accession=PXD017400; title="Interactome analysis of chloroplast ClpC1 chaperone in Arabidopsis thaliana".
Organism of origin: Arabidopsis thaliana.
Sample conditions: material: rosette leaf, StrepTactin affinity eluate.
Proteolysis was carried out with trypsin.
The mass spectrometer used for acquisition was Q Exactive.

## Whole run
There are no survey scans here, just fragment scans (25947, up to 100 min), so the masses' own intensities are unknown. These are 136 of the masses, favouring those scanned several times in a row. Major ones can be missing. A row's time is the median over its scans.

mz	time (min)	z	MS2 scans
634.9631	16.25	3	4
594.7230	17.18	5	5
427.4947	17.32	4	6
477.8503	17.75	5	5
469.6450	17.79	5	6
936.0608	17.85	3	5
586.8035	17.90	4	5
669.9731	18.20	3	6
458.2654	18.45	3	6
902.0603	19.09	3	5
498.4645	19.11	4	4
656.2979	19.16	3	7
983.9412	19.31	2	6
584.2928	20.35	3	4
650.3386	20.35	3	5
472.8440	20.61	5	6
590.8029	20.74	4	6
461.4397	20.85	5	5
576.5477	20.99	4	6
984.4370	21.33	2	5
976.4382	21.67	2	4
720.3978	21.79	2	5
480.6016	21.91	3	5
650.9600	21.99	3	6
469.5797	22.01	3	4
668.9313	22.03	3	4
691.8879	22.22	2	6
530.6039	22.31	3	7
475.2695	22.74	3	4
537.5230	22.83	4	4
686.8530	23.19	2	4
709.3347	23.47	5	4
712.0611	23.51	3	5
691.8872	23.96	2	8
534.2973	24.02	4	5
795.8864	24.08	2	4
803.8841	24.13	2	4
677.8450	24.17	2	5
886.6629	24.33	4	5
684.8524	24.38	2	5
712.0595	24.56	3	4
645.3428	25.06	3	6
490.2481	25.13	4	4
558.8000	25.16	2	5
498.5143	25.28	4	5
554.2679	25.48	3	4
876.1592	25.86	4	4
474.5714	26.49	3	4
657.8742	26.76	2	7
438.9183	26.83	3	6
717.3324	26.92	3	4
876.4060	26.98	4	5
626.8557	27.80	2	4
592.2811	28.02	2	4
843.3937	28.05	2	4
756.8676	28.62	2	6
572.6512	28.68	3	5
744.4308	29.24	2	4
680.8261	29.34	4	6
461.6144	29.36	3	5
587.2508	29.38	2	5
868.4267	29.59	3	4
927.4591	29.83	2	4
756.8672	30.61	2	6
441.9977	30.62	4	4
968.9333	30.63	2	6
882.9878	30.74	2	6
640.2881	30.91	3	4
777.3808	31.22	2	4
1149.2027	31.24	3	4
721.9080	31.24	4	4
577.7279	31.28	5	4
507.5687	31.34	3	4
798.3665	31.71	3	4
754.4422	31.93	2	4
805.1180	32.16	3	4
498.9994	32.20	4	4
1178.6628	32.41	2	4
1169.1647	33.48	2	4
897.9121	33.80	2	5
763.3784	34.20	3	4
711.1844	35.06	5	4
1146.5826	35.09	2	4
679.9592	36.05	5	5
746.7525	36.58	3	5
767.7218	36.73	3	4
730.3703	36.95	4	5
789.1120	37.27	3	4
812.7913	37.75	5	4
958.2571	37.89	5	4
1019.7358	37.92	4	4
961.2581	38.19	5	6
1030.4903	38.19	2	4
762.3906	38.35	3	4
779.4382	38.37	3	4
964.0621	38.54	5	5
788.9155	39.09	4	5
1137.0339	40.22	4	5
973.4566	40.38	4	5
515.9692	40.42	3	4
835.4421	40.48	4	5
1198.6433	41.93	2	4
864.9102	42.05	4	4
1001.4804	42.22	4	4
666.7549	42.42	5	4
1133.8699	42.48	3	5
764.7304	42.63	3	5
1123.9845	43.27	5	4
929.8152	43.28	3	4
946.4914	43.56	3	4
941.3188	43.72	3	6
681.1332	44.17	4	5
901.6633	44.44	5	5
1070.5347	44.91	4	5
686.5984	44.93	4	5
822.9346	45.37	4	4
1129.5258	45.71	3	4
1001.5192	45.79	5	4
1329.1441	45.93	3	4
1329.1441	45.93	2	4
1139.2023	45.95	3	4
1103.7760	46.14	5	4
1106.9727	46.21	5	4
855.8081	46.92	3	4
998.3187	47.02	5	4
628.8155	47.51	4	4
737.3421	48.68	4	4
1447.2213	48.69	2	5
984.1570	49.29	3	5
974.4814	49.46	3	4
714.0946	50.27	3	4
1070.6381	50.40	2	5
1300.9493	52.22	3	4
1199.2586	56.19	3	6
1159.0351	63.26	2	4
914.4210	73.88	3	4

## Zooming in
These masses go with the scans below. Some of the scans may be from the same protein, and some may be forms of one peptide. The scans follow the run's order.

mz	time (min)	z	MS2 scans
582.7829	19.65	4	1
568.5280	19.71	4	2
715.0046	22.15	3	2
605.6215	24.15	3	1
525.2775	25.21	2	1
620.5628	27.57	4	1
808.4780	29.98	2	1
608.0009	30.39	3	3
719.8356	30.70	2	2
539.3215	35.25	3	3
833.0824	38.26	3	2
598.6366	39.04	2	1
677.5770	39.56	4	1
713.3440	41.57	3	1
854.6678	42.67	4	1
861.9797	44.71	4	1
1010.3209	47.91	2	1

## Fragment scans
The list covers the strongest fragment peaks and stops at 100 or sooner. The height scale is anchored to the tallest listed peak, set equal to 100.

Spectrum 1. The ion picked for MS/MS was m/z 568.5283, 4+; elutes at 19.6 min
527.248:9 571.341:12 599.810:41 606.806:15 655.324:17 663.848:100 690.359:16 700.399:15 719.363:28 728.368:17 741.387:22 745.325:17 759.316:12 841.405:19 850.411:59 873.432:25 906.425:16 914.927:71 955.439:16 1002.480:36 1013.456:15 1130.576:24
Assignment: TIEVEEDEPVKEGEEGEPKK, highly likely, 90%
Source protein: Heat shock protein 90-5, chloroplastic (HSP90-5, Q9SIF2)
Fragment ions: {"y8": 873.432, "y9 +E": 1002.480, "y10 +K": 1130.576, "y12^2 +PV": 663.848, "y13^2 +E": 728.368, "y15^2 +ED": 850.411, "y16^2 +E": 914.927, "y11-NH3^2": 606.806, "y12-NH3^2": 655.324, "y13-H2O^2": 719.363, "y15-H2O^2": 841.405, "y16-NH3^2": 906.425, "y17-H2O^2": 955.439}

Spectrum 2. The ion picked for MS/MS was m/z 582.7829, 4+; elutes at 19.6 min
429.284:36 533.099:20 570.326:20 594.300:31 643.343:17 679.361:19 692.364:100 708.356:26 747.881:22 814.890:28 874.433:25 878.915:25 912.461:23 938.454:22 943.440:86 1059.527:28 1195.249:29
Assignment: TIEVEEDEPVKEGEEGEPK(+57.02)K, less likely, 35%
Source protein: Heat shock protein 90-5, chloroplastic (HSP90-5, Q9SIF2), if the peptide is right
Fragment ions: {"y3 +PK(+57.02)K": 429.284, "y10^2": 594.300, "y12^2 +PV": 692.364, "y15^2 +EDE": 878.915, "y16^2 +E": 943.440, "y13-H2O^2": 747.881}

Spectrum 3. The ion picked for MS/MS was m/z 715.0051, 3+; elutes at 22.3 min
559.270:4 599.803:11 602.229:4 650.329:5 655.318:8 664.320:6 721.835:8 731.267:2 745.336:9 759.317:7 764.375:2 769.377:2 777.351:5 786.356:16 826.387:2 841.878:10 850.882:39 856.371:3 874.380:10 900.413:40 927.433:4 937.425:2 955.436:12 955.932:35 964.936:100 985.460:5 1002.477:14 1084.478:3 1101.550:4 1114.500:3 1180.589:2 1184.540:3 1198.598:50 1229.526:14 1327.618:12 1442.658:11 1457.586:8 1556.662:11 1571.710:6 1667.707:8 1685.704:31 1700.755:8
Against scan 1, the neutral mass is about 128.09 Da lighter. Moved by the same mass, divided by the ion's charge: that scan's y8 to 745.336 (y7 here), y9 to 874.380 (y8 here), y10 to 1002.477 (y9 here), y12^2 to 599.803 (y11^2 here), y13^2 to 664.320 (y12^2 here).
Assignment: TIEVEEDEPVKEGEEGEPK, almost certain, 99%
Source protein: Heat shock protein 90-5, chloroplastic (HSP90-5, Q9SIF2)
Fragment ions: {"y5": 559.270, "y7 +GE": 745.336, "y8 +E": 874.380, "y9 +K": 1002.477, "y10 +V": 1101.550, "y11 +P": 1198.598, "y11^2": 599.803, "y12^2 +E": 664.320, "y13 +D": 1442.658, "y13^2": 721.835, "y14 +E": 1571.710, "y14^2": 786.356, "y15 +E": 1700.755, "y15^2": 850.882, "y16^2 +V": 900.413, "y17^2 +E": 964.936, "y8-H2O": 856.371, "y9-NH3": 985.460, "y11-H2O": 1180.589, "y12-H2O^2": 655.318, "y14-H2O^2": 777.351, "y15-H2O^2": 841.878, "y17-H2O^2": 955.932}

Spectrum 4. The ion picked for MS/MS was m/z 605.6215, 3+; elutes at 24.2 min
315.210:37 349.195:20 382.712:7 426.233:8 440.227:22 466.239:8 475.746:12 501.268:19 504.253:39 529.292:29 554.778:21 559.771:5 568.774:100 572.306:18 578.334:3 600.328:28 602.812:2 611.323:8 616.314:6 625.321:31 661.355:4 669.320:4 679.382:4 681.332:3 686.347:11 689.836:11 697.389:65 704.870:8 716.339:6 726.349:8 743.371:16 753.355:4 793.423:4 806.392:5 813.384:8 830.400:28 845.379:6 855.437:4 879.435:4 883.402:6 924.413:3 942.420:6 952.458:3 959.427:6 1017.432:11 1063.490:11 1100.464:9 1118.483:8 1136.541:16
Assignment: LTHNSYEDGTPAWAPR, almost certain, 99%
Source protein: DPP6 N-terminal domain-like protein (C24_LOCUS2217, A0A5S9VGT3)
Fragment ions: {"y4": 529.292, "y5 +A": 600.328, "y6 +P": 697.389, "y6^2": 349.195, "y8 +GT": 855.437, "b4": 466.239, "b6 +SY": 716.339, "b7 +E": 845.379, "b9 +DG": 1017.432, "b10 +T": 1118.483, "y9-H2O": 952.458, "b10-H2O": 1100.464}

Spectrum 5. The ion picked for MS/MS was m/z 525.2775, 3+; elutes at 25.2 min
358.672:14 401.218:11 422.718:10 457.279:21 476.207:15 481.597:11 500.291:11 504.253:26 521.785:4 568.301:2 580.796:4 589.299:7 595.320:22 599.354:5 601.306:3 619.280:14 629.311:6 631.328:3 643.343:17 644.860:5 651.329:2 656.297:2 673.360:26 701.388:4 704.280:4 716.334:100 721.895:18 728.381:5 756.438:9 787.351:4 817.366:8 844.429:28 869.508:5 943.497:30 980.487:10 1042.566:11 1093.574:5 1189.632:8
Assignment: MPGVFVVKPDGSGQR, almost certain, 99%
Source protein: DPP6 N-terminal domain-like protein (C24_LOCUS2217, A0A5S9VGT3)
Fragment ions: {"y5": 504.253, "y6 +D": 619.280, "y7 +P": 716.334, "y7^2": 358.672, "y8 +K": 844.429, "y8^2": 422.718, "y9 +V": 943.497, "y10 +V": 1042.566, "y10^2": 521.785, "y11 +F": 1189.632, "y11^2": 595.320, "y12^2 +V": 644.860, "y13^2 +G": 673.360, "y14^2 +P": 721.895, "y14^3": 481.597, "b6": 631.328, "internal-PGVF": 401.218, "internal-PGVFV": 500.291, "internal-PGVFVV": 599.354}

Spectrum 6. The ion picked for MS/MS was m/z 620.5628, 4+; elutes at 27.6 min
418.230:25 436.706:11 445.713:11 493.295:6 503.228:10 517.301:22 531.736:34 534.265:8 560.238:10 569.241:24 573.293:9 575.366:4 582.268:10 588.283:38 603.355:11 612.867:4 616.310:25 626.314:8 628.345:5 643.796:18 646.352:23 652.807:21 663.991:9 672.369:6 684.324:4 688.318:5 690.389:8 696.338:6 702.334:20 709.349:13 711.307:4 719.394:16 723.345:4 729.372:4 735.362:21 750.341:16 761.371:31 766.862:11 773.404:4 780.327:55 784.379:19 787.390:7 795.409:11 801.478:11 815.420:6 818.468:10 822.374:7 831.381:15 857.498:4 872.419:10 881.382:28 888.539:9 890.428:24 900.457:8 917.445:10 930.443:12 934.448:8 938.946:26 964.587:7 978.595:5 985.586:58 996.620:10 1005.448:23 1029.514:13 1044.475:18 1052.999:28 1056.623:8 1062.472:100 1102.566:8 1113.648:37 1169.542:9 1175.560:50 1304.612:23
Assignment: unassigned

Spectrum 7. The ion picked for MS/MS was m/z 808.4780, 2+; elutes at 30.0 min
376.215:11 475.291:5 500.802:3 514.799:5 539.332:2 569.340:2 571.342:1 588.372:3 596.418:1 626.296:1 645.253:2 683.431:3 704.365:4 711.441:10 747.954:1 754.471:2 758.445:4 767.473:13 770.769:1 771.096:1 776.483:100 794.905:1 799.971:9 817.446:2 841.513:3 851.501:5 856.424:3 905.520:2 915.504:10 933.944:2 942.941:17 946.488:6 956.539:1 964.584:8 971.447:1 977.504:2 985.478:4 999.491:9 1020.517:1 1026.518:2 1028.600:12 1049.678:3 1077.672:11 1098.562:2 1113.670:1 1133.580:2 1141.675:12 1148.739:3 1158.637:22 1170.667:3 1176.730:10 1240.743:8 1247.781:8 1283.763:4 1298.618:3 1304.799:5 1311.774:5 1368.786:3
Assignment: MKKSIETPLLLNTK, highly likely, 90%
Source protein: Protein DETOXIFICATION 9 (DTX9, Q9C9M8)
Fragment ions: {"y4": 475.291, "y5 +L": 588.372, "b8": 915.504, "b9 +L": 1028.600, "b9^2": 514.799, "b10 +L": 1141.675, "b10^2": 571.342, "b12 +LN": 1368.786, "precursor-NH3^2": 799.971}

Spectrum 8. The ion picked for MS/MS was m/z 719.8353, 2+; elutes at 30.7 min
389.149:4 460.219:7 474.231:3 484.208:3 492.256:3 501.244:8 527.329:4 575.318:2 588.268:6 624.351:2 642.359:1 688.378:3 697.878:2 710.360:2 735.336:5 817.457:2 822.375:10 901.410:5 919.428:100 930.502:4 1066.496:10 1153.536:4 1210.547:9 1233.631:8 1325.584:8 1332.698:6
Assignment: IDGSFPSFSPGGDR, almost certain, 99%
Source protein: DPP6 N-terminal domain-like protein (C24_LOCUS2217, A0A5S9VGT3)
Fragment ions: {"y5": 501.244, "y6 +S": 588.268, "y7 +F": 735.336, "y8 +S": 822.375, "y9 +P": 919.428, "y9^2": 460.219, "y10 +F": 1066.496, "y11 +S": 1153.536, "y12 +G": 1210.547, "y13 +D": 1325.584, "y5-NH3": 484.208, "y9-H2O": 901.410}

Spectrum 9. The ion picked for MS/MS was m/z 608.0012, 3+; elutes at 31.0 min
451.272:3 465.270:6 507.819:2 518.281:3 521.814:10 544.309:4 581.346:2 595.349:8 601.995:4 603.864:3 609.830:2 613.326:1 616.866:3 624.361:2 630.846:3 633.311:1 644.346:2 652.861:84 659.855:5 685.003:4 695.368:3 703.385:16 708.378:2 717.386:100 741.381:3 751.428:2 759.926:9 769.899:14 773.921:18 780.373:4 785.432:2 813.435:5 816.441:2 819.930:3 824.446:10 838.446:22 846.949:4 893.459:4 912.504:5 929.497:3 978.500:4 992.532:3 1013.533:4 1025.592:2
Assignment: (+57.02)-RRPYSVILFDEIEK, about even, 50%
Source protein: Chaperone protein ClpB3, chloroplastic (CLPB3, Q9LF37), if the peptide is right
Fragment ions: {"y4": 518.281, "y5 +D": 633.311, "y6 +F": 780.373, "y7 +L": 893.459, "b5": 717.386, "b6 +V": 816.441, "b7^2 +I": 465.270, "b8^2 +L": 521.814, "b9^2 +F": 595.349, "b10^2 +D": 652.861, "b12^2 +EI": 773.921, "b13^2 +E": 838.446, "y9-H2O^2": 544.309, "b4-NH3": 613.326, "b7-NH3": 912.504, "b8-NH3": 1025.592, "b10-NH3^2": 644.346, "b11-H2O^2": 708.378, "precursor-H2O^3": 601.995}

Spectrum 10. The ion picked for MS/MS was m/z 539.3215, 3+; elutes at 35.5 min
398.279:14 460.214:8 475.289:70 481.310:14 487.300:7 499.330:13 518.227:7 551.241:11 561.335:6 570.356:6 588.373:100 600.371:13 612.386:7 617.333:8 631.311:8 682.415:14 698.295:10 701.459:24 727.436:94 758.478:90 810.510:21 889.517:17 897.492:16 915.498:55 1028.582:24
Same neutral mass as scan 7, in a different charge state, but 6 min later. The peaks in common include that scan's b8, b9, y4 and y5.
Assignment: MKKSIETPLLLNTK, about even, 60%
Source protein: Protein DETOXIFICATION 9 (DTX9, Q9C9M8), if the peptide is right
Fragment ions: {"y4": 475.289, "y5 +L": 588.373, "y6 +L": 701.459, "b8": 915.498, "b9 +L": 1028.582, "y5-H2O": 570.356, "b8-H2O": 897.492}

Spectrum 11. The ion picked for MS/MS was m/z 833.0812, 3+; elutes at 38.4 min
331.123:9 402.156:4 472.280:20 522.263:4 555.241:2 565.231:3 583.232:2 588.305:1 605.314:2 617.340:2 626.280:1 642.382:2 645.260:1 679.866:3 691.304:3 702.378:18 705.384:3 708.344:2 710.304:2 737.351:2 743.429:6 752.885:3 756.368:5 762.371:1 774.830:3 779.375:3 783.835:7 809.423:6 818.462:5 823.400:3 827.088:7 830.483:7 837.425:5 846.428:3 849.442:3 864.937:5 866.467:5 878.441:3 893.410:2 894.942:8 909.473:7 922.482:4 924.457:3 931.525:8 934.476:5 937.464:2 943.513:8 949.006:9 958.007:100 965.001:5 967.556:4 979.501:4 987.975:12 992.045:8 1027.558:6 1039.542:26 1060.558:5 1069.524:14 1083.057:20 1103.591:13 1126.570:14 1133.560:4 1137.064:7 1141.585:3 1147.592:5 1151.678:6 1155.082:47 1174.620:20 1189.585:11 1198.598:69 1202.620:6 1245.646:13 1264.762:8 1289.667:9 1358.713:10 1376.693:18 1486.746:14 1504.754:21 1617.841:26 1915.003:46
Assignment: TEKYWDWELANETKPLWMR selected as M+1, highly likely, 90%
Source protein: Heat shock protein 90-5, chloroplastic (HSP90-5, Q9SIF2)
Fragment ions: {"y4": 605.314, "y5 +P": 702.378, "y6 +K": 830.483, "y7 +T": 931.525, "y8 +E": 1060.558, "y9 +N": 1174.620, "y10 +A": 1245.646, "y11 +L": 1358.713, "y11^2": 679.866, "y13^2 +WE": 837.425, "y14^2 +D": 894.942, "y15^2 +W": 987.975, "y16^2 +Y": 1069.524, "y17^2 +K": 1133.560, "b4": 522.263, "b5 +W": 708.344, "b9^2": 626.280, "y4-NH3": 588.305, "y18-NH3^2": 1189.585, "b5-NH3": 691.304, "b11-NH3^2": 710.304, "b12-NH3^2": 774.830}

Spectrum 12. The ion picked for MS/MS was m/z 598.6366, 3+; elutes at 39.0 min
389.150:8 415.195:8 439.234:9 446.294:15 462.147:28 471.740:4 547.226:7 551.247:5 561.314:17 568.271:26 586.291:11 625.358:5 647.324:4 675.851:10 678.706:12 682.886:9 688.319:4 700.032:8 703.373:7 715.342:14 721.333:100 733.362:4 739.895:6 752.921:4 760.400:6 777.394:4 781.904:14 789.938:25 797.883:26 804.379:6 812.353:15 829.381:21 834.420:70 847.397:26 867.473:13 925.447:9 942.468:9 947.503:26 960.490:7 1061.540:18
Assignment: EAKQEFNLLC(+57.02)DWIK, highly likely, 90%
Source protein: Heat shock protein 90-5, chloroplastic (HSP90-5, Q9SIF2)
Fragment ions: {"y4": 561.314, "y5 +C(+57.02)": 721.333, "y6 +L": 834.420, "y7 +L": 947.503, "y8 +N": 1061.540, "b5": 586.291, "b6 +F": 733.362, "b7 +N": 847.397, "b8 +L": 960.490, "b4-H2O": 439.234, "b5-H2O": 568.271, "b6-H2O": 715.342, "b7-H2O": 829.381, "b7-H2O^2": 415.195, "b8-H2O": 942.468, "b8-H2O^2": 471.740, "internal-LC(+57.02)D": 389.150, "internal-C(+57.02)DW": 462.147}

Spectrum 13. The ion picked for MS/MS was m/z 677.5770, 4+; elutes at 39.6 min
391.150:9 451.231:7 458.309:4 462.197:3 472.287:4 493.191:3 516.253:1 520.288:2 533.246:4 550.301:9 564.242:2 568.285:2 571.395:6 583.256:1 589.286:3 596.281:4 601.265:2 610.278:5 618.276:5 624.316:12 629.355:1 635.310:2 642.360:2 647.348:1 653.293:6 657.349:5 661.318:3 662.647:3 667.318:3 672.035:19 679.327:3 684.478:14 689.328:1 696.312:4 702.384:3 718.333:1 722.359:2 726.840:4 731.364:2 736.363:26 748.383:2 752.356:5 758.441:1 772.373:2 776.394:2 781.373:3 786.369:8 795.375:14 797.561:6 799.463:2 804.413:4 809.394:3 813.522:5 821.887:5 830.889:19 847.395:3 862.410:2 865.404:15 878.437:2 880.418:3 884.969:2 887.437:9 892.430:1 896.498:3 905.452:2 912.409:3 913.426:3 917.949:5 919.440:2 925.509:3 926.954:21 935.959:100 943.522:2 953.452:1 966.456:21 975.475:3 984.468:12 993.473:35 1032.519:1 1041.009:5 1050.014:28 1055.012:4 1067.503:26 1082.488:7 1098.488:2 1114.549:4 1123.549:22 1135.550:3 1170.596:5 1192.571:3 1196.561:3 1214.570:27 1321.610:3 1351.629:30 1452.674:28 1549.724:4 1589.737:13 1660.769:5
Assignment: AFNEFLDPLAHTHFTTEGEVEFR, almost certain, 99%
Source protein: Heat shock protein 90-5, chloroplastic (HSP90-5, Q9SIF2)
Fragment ions: {"y3 +EFR": 451.231, "y4 +V": 550.301, "y6 +GE": 736.363, "y7 +E": 865.404, "y8 +T": 966.456, "y9 +T": 1067.503, "y10 +F": 1214.570, "y11 +H": 1351.629, "y12 +T": 1452.674, "y12^2": 726.840, "y13 +H": 1589.737, "y13^2": 795.375, "y14 +A": 1660.769, "y14^2": 830.889, "y15^2 +L": 887.437, "y16^2 +P": 935.959, "y16^3": 624.316, "y17^2 +D": 993.473, "y17^3": 662.647, "y18^2 +L": 1050.014, "y19^2 +F": 1123.549, "b4": 462.197, "b6 +FL": 722.359, "y7-H2O": 847.395, "y10-H2O": 1196.561, "y11-H2O^2": 667.318, "y12-NH3^2": 718.333, "y13-H2O^2": 786.369, "y14-H2O^2": 821.887, "y15-H2O^2": 878.437, "y16-H2O^2": 926.954, "y17-H2O^2": 984.468, "y18-H2O^2": 1041.009, "y19-H2O^2": 1114.549, "b15-H2O^2": 862.410, "b16-NH3^2": 913.426, "internal-PLAHT": 520.288, "internal-PLAHTH": 657.349}

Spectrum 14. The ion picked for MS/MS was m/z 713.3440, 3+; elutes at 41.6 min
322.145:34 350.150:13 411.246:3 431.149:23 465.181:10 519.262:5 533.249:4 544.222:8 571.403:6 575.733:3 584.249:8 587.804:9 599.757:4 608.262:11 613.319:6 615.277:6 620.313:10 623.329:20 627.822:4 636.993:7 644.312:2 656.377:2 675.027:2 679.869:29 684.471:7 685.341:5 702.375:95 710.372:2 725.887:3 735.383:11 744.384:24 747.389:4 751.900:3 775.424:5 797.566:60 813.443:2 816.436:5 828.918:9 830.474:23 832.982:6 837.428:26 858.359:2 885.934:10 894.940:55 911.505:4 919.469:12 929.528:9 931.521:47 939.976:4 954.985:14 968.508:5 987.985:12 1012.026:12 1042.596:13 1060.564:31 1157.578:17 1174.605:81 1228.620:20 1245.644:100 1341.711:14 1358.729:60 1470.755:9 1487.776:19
Assignment: YWDWELANETKPLWMR, almost certain, 99%
Source protein: Heat shock protein 90-5, chloroplastic (HSP90-5, Q9SIF2)
Fragment ions: {"y5": 702.375, "y6 +K": 830.474, "y7 +T": 931.521, "y8 +E": 1060.564, "y9 +N": 1174.605, "y9^2": 587.804, "y10 +A": 1245.644, "y10^2": 623.329, "y11 +L": 1358.729, "y11^2": 679.869, "y12 +E": 1487.776, "y12^2": 744.384, "y13^2 +W": 837.428, "y14^2 +D": 894.940, "y15^2 +W": 987.985, "b2 +YW": 350.150, "b3 +D": 465.181, "y5-NH3": 685.341, "y6-NH3": 813.443, "y9-NH3": 1157.578, "y10-NH3": 1228.620, "y11-NH3": 1341.711, "y12-NH3": 1470.755, "y12-H2O^2": 735.383, "y13-NH3^2": 828.918, "y14-H2O^2": 885.934}

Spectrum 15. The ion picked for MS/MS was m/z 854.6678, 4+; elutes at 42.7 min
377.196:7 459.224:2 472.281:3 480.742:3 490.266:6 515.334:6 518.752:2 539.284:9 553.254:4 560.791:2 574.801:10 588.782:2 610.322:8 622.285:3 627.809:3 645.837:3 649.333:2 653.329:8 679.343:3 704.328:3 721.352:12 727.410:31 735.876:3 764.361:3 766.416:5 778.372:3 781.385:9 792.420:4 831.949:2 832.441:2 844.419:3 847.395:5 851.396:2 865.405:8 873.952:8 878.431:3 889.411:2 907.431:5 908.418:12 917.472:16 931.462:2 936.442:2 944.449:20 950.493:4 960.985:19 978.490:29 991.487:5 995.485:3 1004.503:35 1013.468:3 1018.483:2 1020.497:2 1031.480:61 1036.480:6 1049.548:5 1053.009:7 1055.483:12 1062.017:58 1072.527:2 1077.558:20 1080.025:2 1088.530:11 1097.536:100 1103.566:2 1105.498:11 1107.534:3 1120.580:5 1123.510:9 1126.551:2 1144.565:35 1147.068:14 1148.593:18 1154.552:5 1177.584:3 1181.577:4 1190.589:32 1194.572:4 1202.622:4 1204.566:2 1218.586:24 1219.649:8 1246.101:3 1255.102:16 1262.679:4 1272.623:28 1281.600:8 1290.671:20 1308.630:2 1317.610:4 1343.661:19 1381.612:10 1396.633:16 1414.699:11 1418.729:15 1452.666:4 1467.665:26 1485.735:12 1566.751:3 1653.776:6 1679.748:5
Assignment: SDKQYVWESVADSSSYLIREETDPDNILR, almost certain, 99%
Source protein: Heat shock protein 90-5, chloroplastic (HSP90-5, Q9SIF2)
Fragment ions: {"y4": 515.334, "y6 +PD": 727.410, "y9 +ETD": 1072.527, "y11^2 +RE": 679.343, "y12^2 +I": 735.876, "y13^2 +L": 792.420, "y14^2 +Y": 873.952, "y15^2 +S": 917.472, "y16^2 +S": 960.985, "y17^2 +S": 1004.503, "y18^2 +D": 1062.017, "y19^2 +A": 1097.536, "y20^2 +V": 1147.068, "y21^2 +S": 1190.589, "y22^2 +E": 1255.102, "b4": 459.224, "b5 +Y": 622.285, "b6 +V": 721.352, "b7 +W": 907.431, "b8 +E": 1036.480, "b9 +S": 1123.510, "y9-NH3": 1055.483, "y17-H2O^2": 995.485, "y18-H2O^2": 1053.009, "y19-H2O^2": 1088.530, "y21-H2O^2": 1181.577, "y22-H2O^2": 1246.101, "b6-NH3": 704.328, "b7-H2O": 889.411, "b9-H2O": 1105.498, "b9-H2O^2": 553.254, "b10-H2O": 1204.566}
Likely co-fragmented peptide: LRYTDESLVAAAQLSYQYISDR (3+, m/z 854.77): y4 490.266, b5 649.333, y5 653.329, b6 778.372, y6 781.385, b7 865.405, y7 944.449, b8 978.490, y8 1031.480, b9 1077.558, y9 1144.565, b10 1148.593, y10 1272.623, b12 1290.671, y11 1343.661, y12 1414.699, b13 1418.729, y13 1485.735

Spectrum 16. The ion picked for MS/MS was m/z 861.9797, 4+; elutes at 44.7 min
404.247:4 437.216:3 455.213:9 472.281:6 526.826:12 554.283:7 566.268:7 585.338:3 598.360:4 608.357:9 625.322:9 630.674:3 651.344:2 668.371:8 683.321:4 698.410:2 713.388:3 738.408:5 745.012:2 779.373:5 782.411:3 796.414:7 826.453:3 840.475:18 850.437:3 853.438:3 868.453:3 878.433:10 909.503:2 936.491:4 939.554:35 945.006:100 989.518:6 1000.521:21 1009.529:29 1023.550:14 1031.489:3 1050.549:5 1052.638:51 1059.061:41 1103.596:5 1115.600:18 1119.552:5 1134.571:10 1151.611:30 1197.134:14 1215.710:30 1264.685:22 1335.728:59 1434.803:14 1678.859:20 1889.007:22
Assignment: LIQKDIEVLYLVEPIDEVAIQNLQTYKEK, almost certain, 99%
Source protein: Heat shock protein 90-5, chloroplastic (HSP90-5, Q9SIF2)
Fragment ions: {"y3 +KEK": 404.247, "y5 +TY": 668.371, "y6 +Q": 796.414, "y7 +L": 909.503, "y8 +N": 1023.550, "y9 +Q": 1151.611, "y10 +I": 1264.685, "y11 +A": 1335.728, "y12 +V": 1434.803, "y13^2 +E": 782.411, "y14 +D": 1678.859, "y16 +PI": 1889.007, "y16^2": 945.006, "y17^2 +E": 1009.529, "y18^2 +V": 1059.061, "y19^2 +L": 1115.600, "y20^2 +Y": 1197.134, "b5": 598.360, "b7 +IE": 840.475, "b8 +V": 939.554, "b9 +L": 1052.638, "b9^2": 526.826, "b10 +Y": 1215.710, "b10^2": 608.357, "y5-NH3": 651.344, "y9-NH3": 1134.571, "y16-NH3^2": 936.491, "y17-H2O^2": 1000.521, "y18-NH3^2": 1050.549, "internal-EPID": 455.213, "internal-PIDEV": 554.283, "internal-PIDEVA": 625.322}

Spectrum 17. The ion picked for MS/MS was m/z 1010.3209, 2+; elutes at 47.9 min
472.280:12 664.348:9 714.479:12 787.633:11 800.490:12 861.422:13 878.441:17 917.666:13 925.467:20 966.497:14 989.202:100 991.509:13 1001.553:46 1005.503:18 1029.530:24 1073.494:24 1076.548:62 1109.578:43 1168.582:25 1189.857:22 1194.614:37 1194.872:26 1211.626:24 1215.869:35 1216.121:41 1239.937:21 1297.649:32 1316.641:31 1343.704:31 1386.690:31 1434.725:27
Assignment: unidentified

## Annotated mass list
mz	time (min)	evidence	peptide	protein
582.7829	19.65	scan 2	TIEVEEDEPVKEGEEGEPK(+57.02)K (only a guess)	HSP90-5, if the peptide is right
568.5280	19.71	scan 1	TIEVEEDEPVKEGEEGEPKK	HSP90-5
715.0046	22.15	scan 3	TIEVEEDEPVKEGEEGEPK	HSP90-5
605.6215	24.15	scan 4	LTHNSYEDGTPAWAPR	DPP6 N-terminal domain-like protein (A0A5S9VGT3)
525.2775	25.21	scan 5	MPGVFVVKPDGSGQR	DPP6 N-terminal domain-like protein (A0A5S9VGT3)
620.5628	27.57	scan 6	unknown	-
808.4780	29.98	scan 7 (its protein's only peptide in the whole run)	MKKSIETPLLLNTK	DTX9 (rests on one peptide)
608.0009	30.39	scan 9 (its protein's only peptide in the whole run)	(+57.02)-RRPYSVILFDEIEK (uncertain)	CLPB3, if the peptide is right (rests on one peptide)
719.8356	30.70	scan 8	IDGSFPSFSPGGDR	DPP6 N-terminal domain-like protein (A0A5S9VGT3)
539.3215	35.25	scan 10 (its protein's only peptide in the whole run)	MKKSIETPLLLNTK (uncertain)	DTX9, if the peptide is right (rests on one peptide)
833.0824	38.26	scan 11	TEKYWDWELANETKPLWMR selected as M+1	HSP90-5
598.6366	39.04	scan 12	EAKQEFNLLC(+57.02)DWIK	HSP90-5
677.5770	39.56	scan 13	AFNEFLDPLAHTHFTTEGEVEFR	HSP90-5
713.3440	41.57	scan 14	YWDWELANETKPLWMR	HSP90-5
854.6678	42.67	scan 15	SDKQYVWESVADSSSYLIREETDPDNILR	HSP90-5
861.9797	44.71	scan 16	LIQKDIEVLYLVEPIDEVAIQNLQTYKEK	HSP90-5
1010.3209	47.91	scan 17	unknown	-

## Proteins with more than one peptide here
- Scans 1, 3, 11, 12, 13, 14, 15 and 16: 8 peptides of Heat shock protein 90-5, chloroplastic (HSP90-5, Q9SIF2). These scans cover residues 220-248, 295-314, 320-338, 355-377, 554-582 and 604-617 of its 780 residues. Scan 2 may belong here too.
- Scans 4, 5 and 8: 3 peptides of DPP6 N-terminal domain-like protein (C24_LOCUS2217, A0A5S9VGT3). These scans cover residues 411-424, 430-444 and 653-668 of its 706 residues.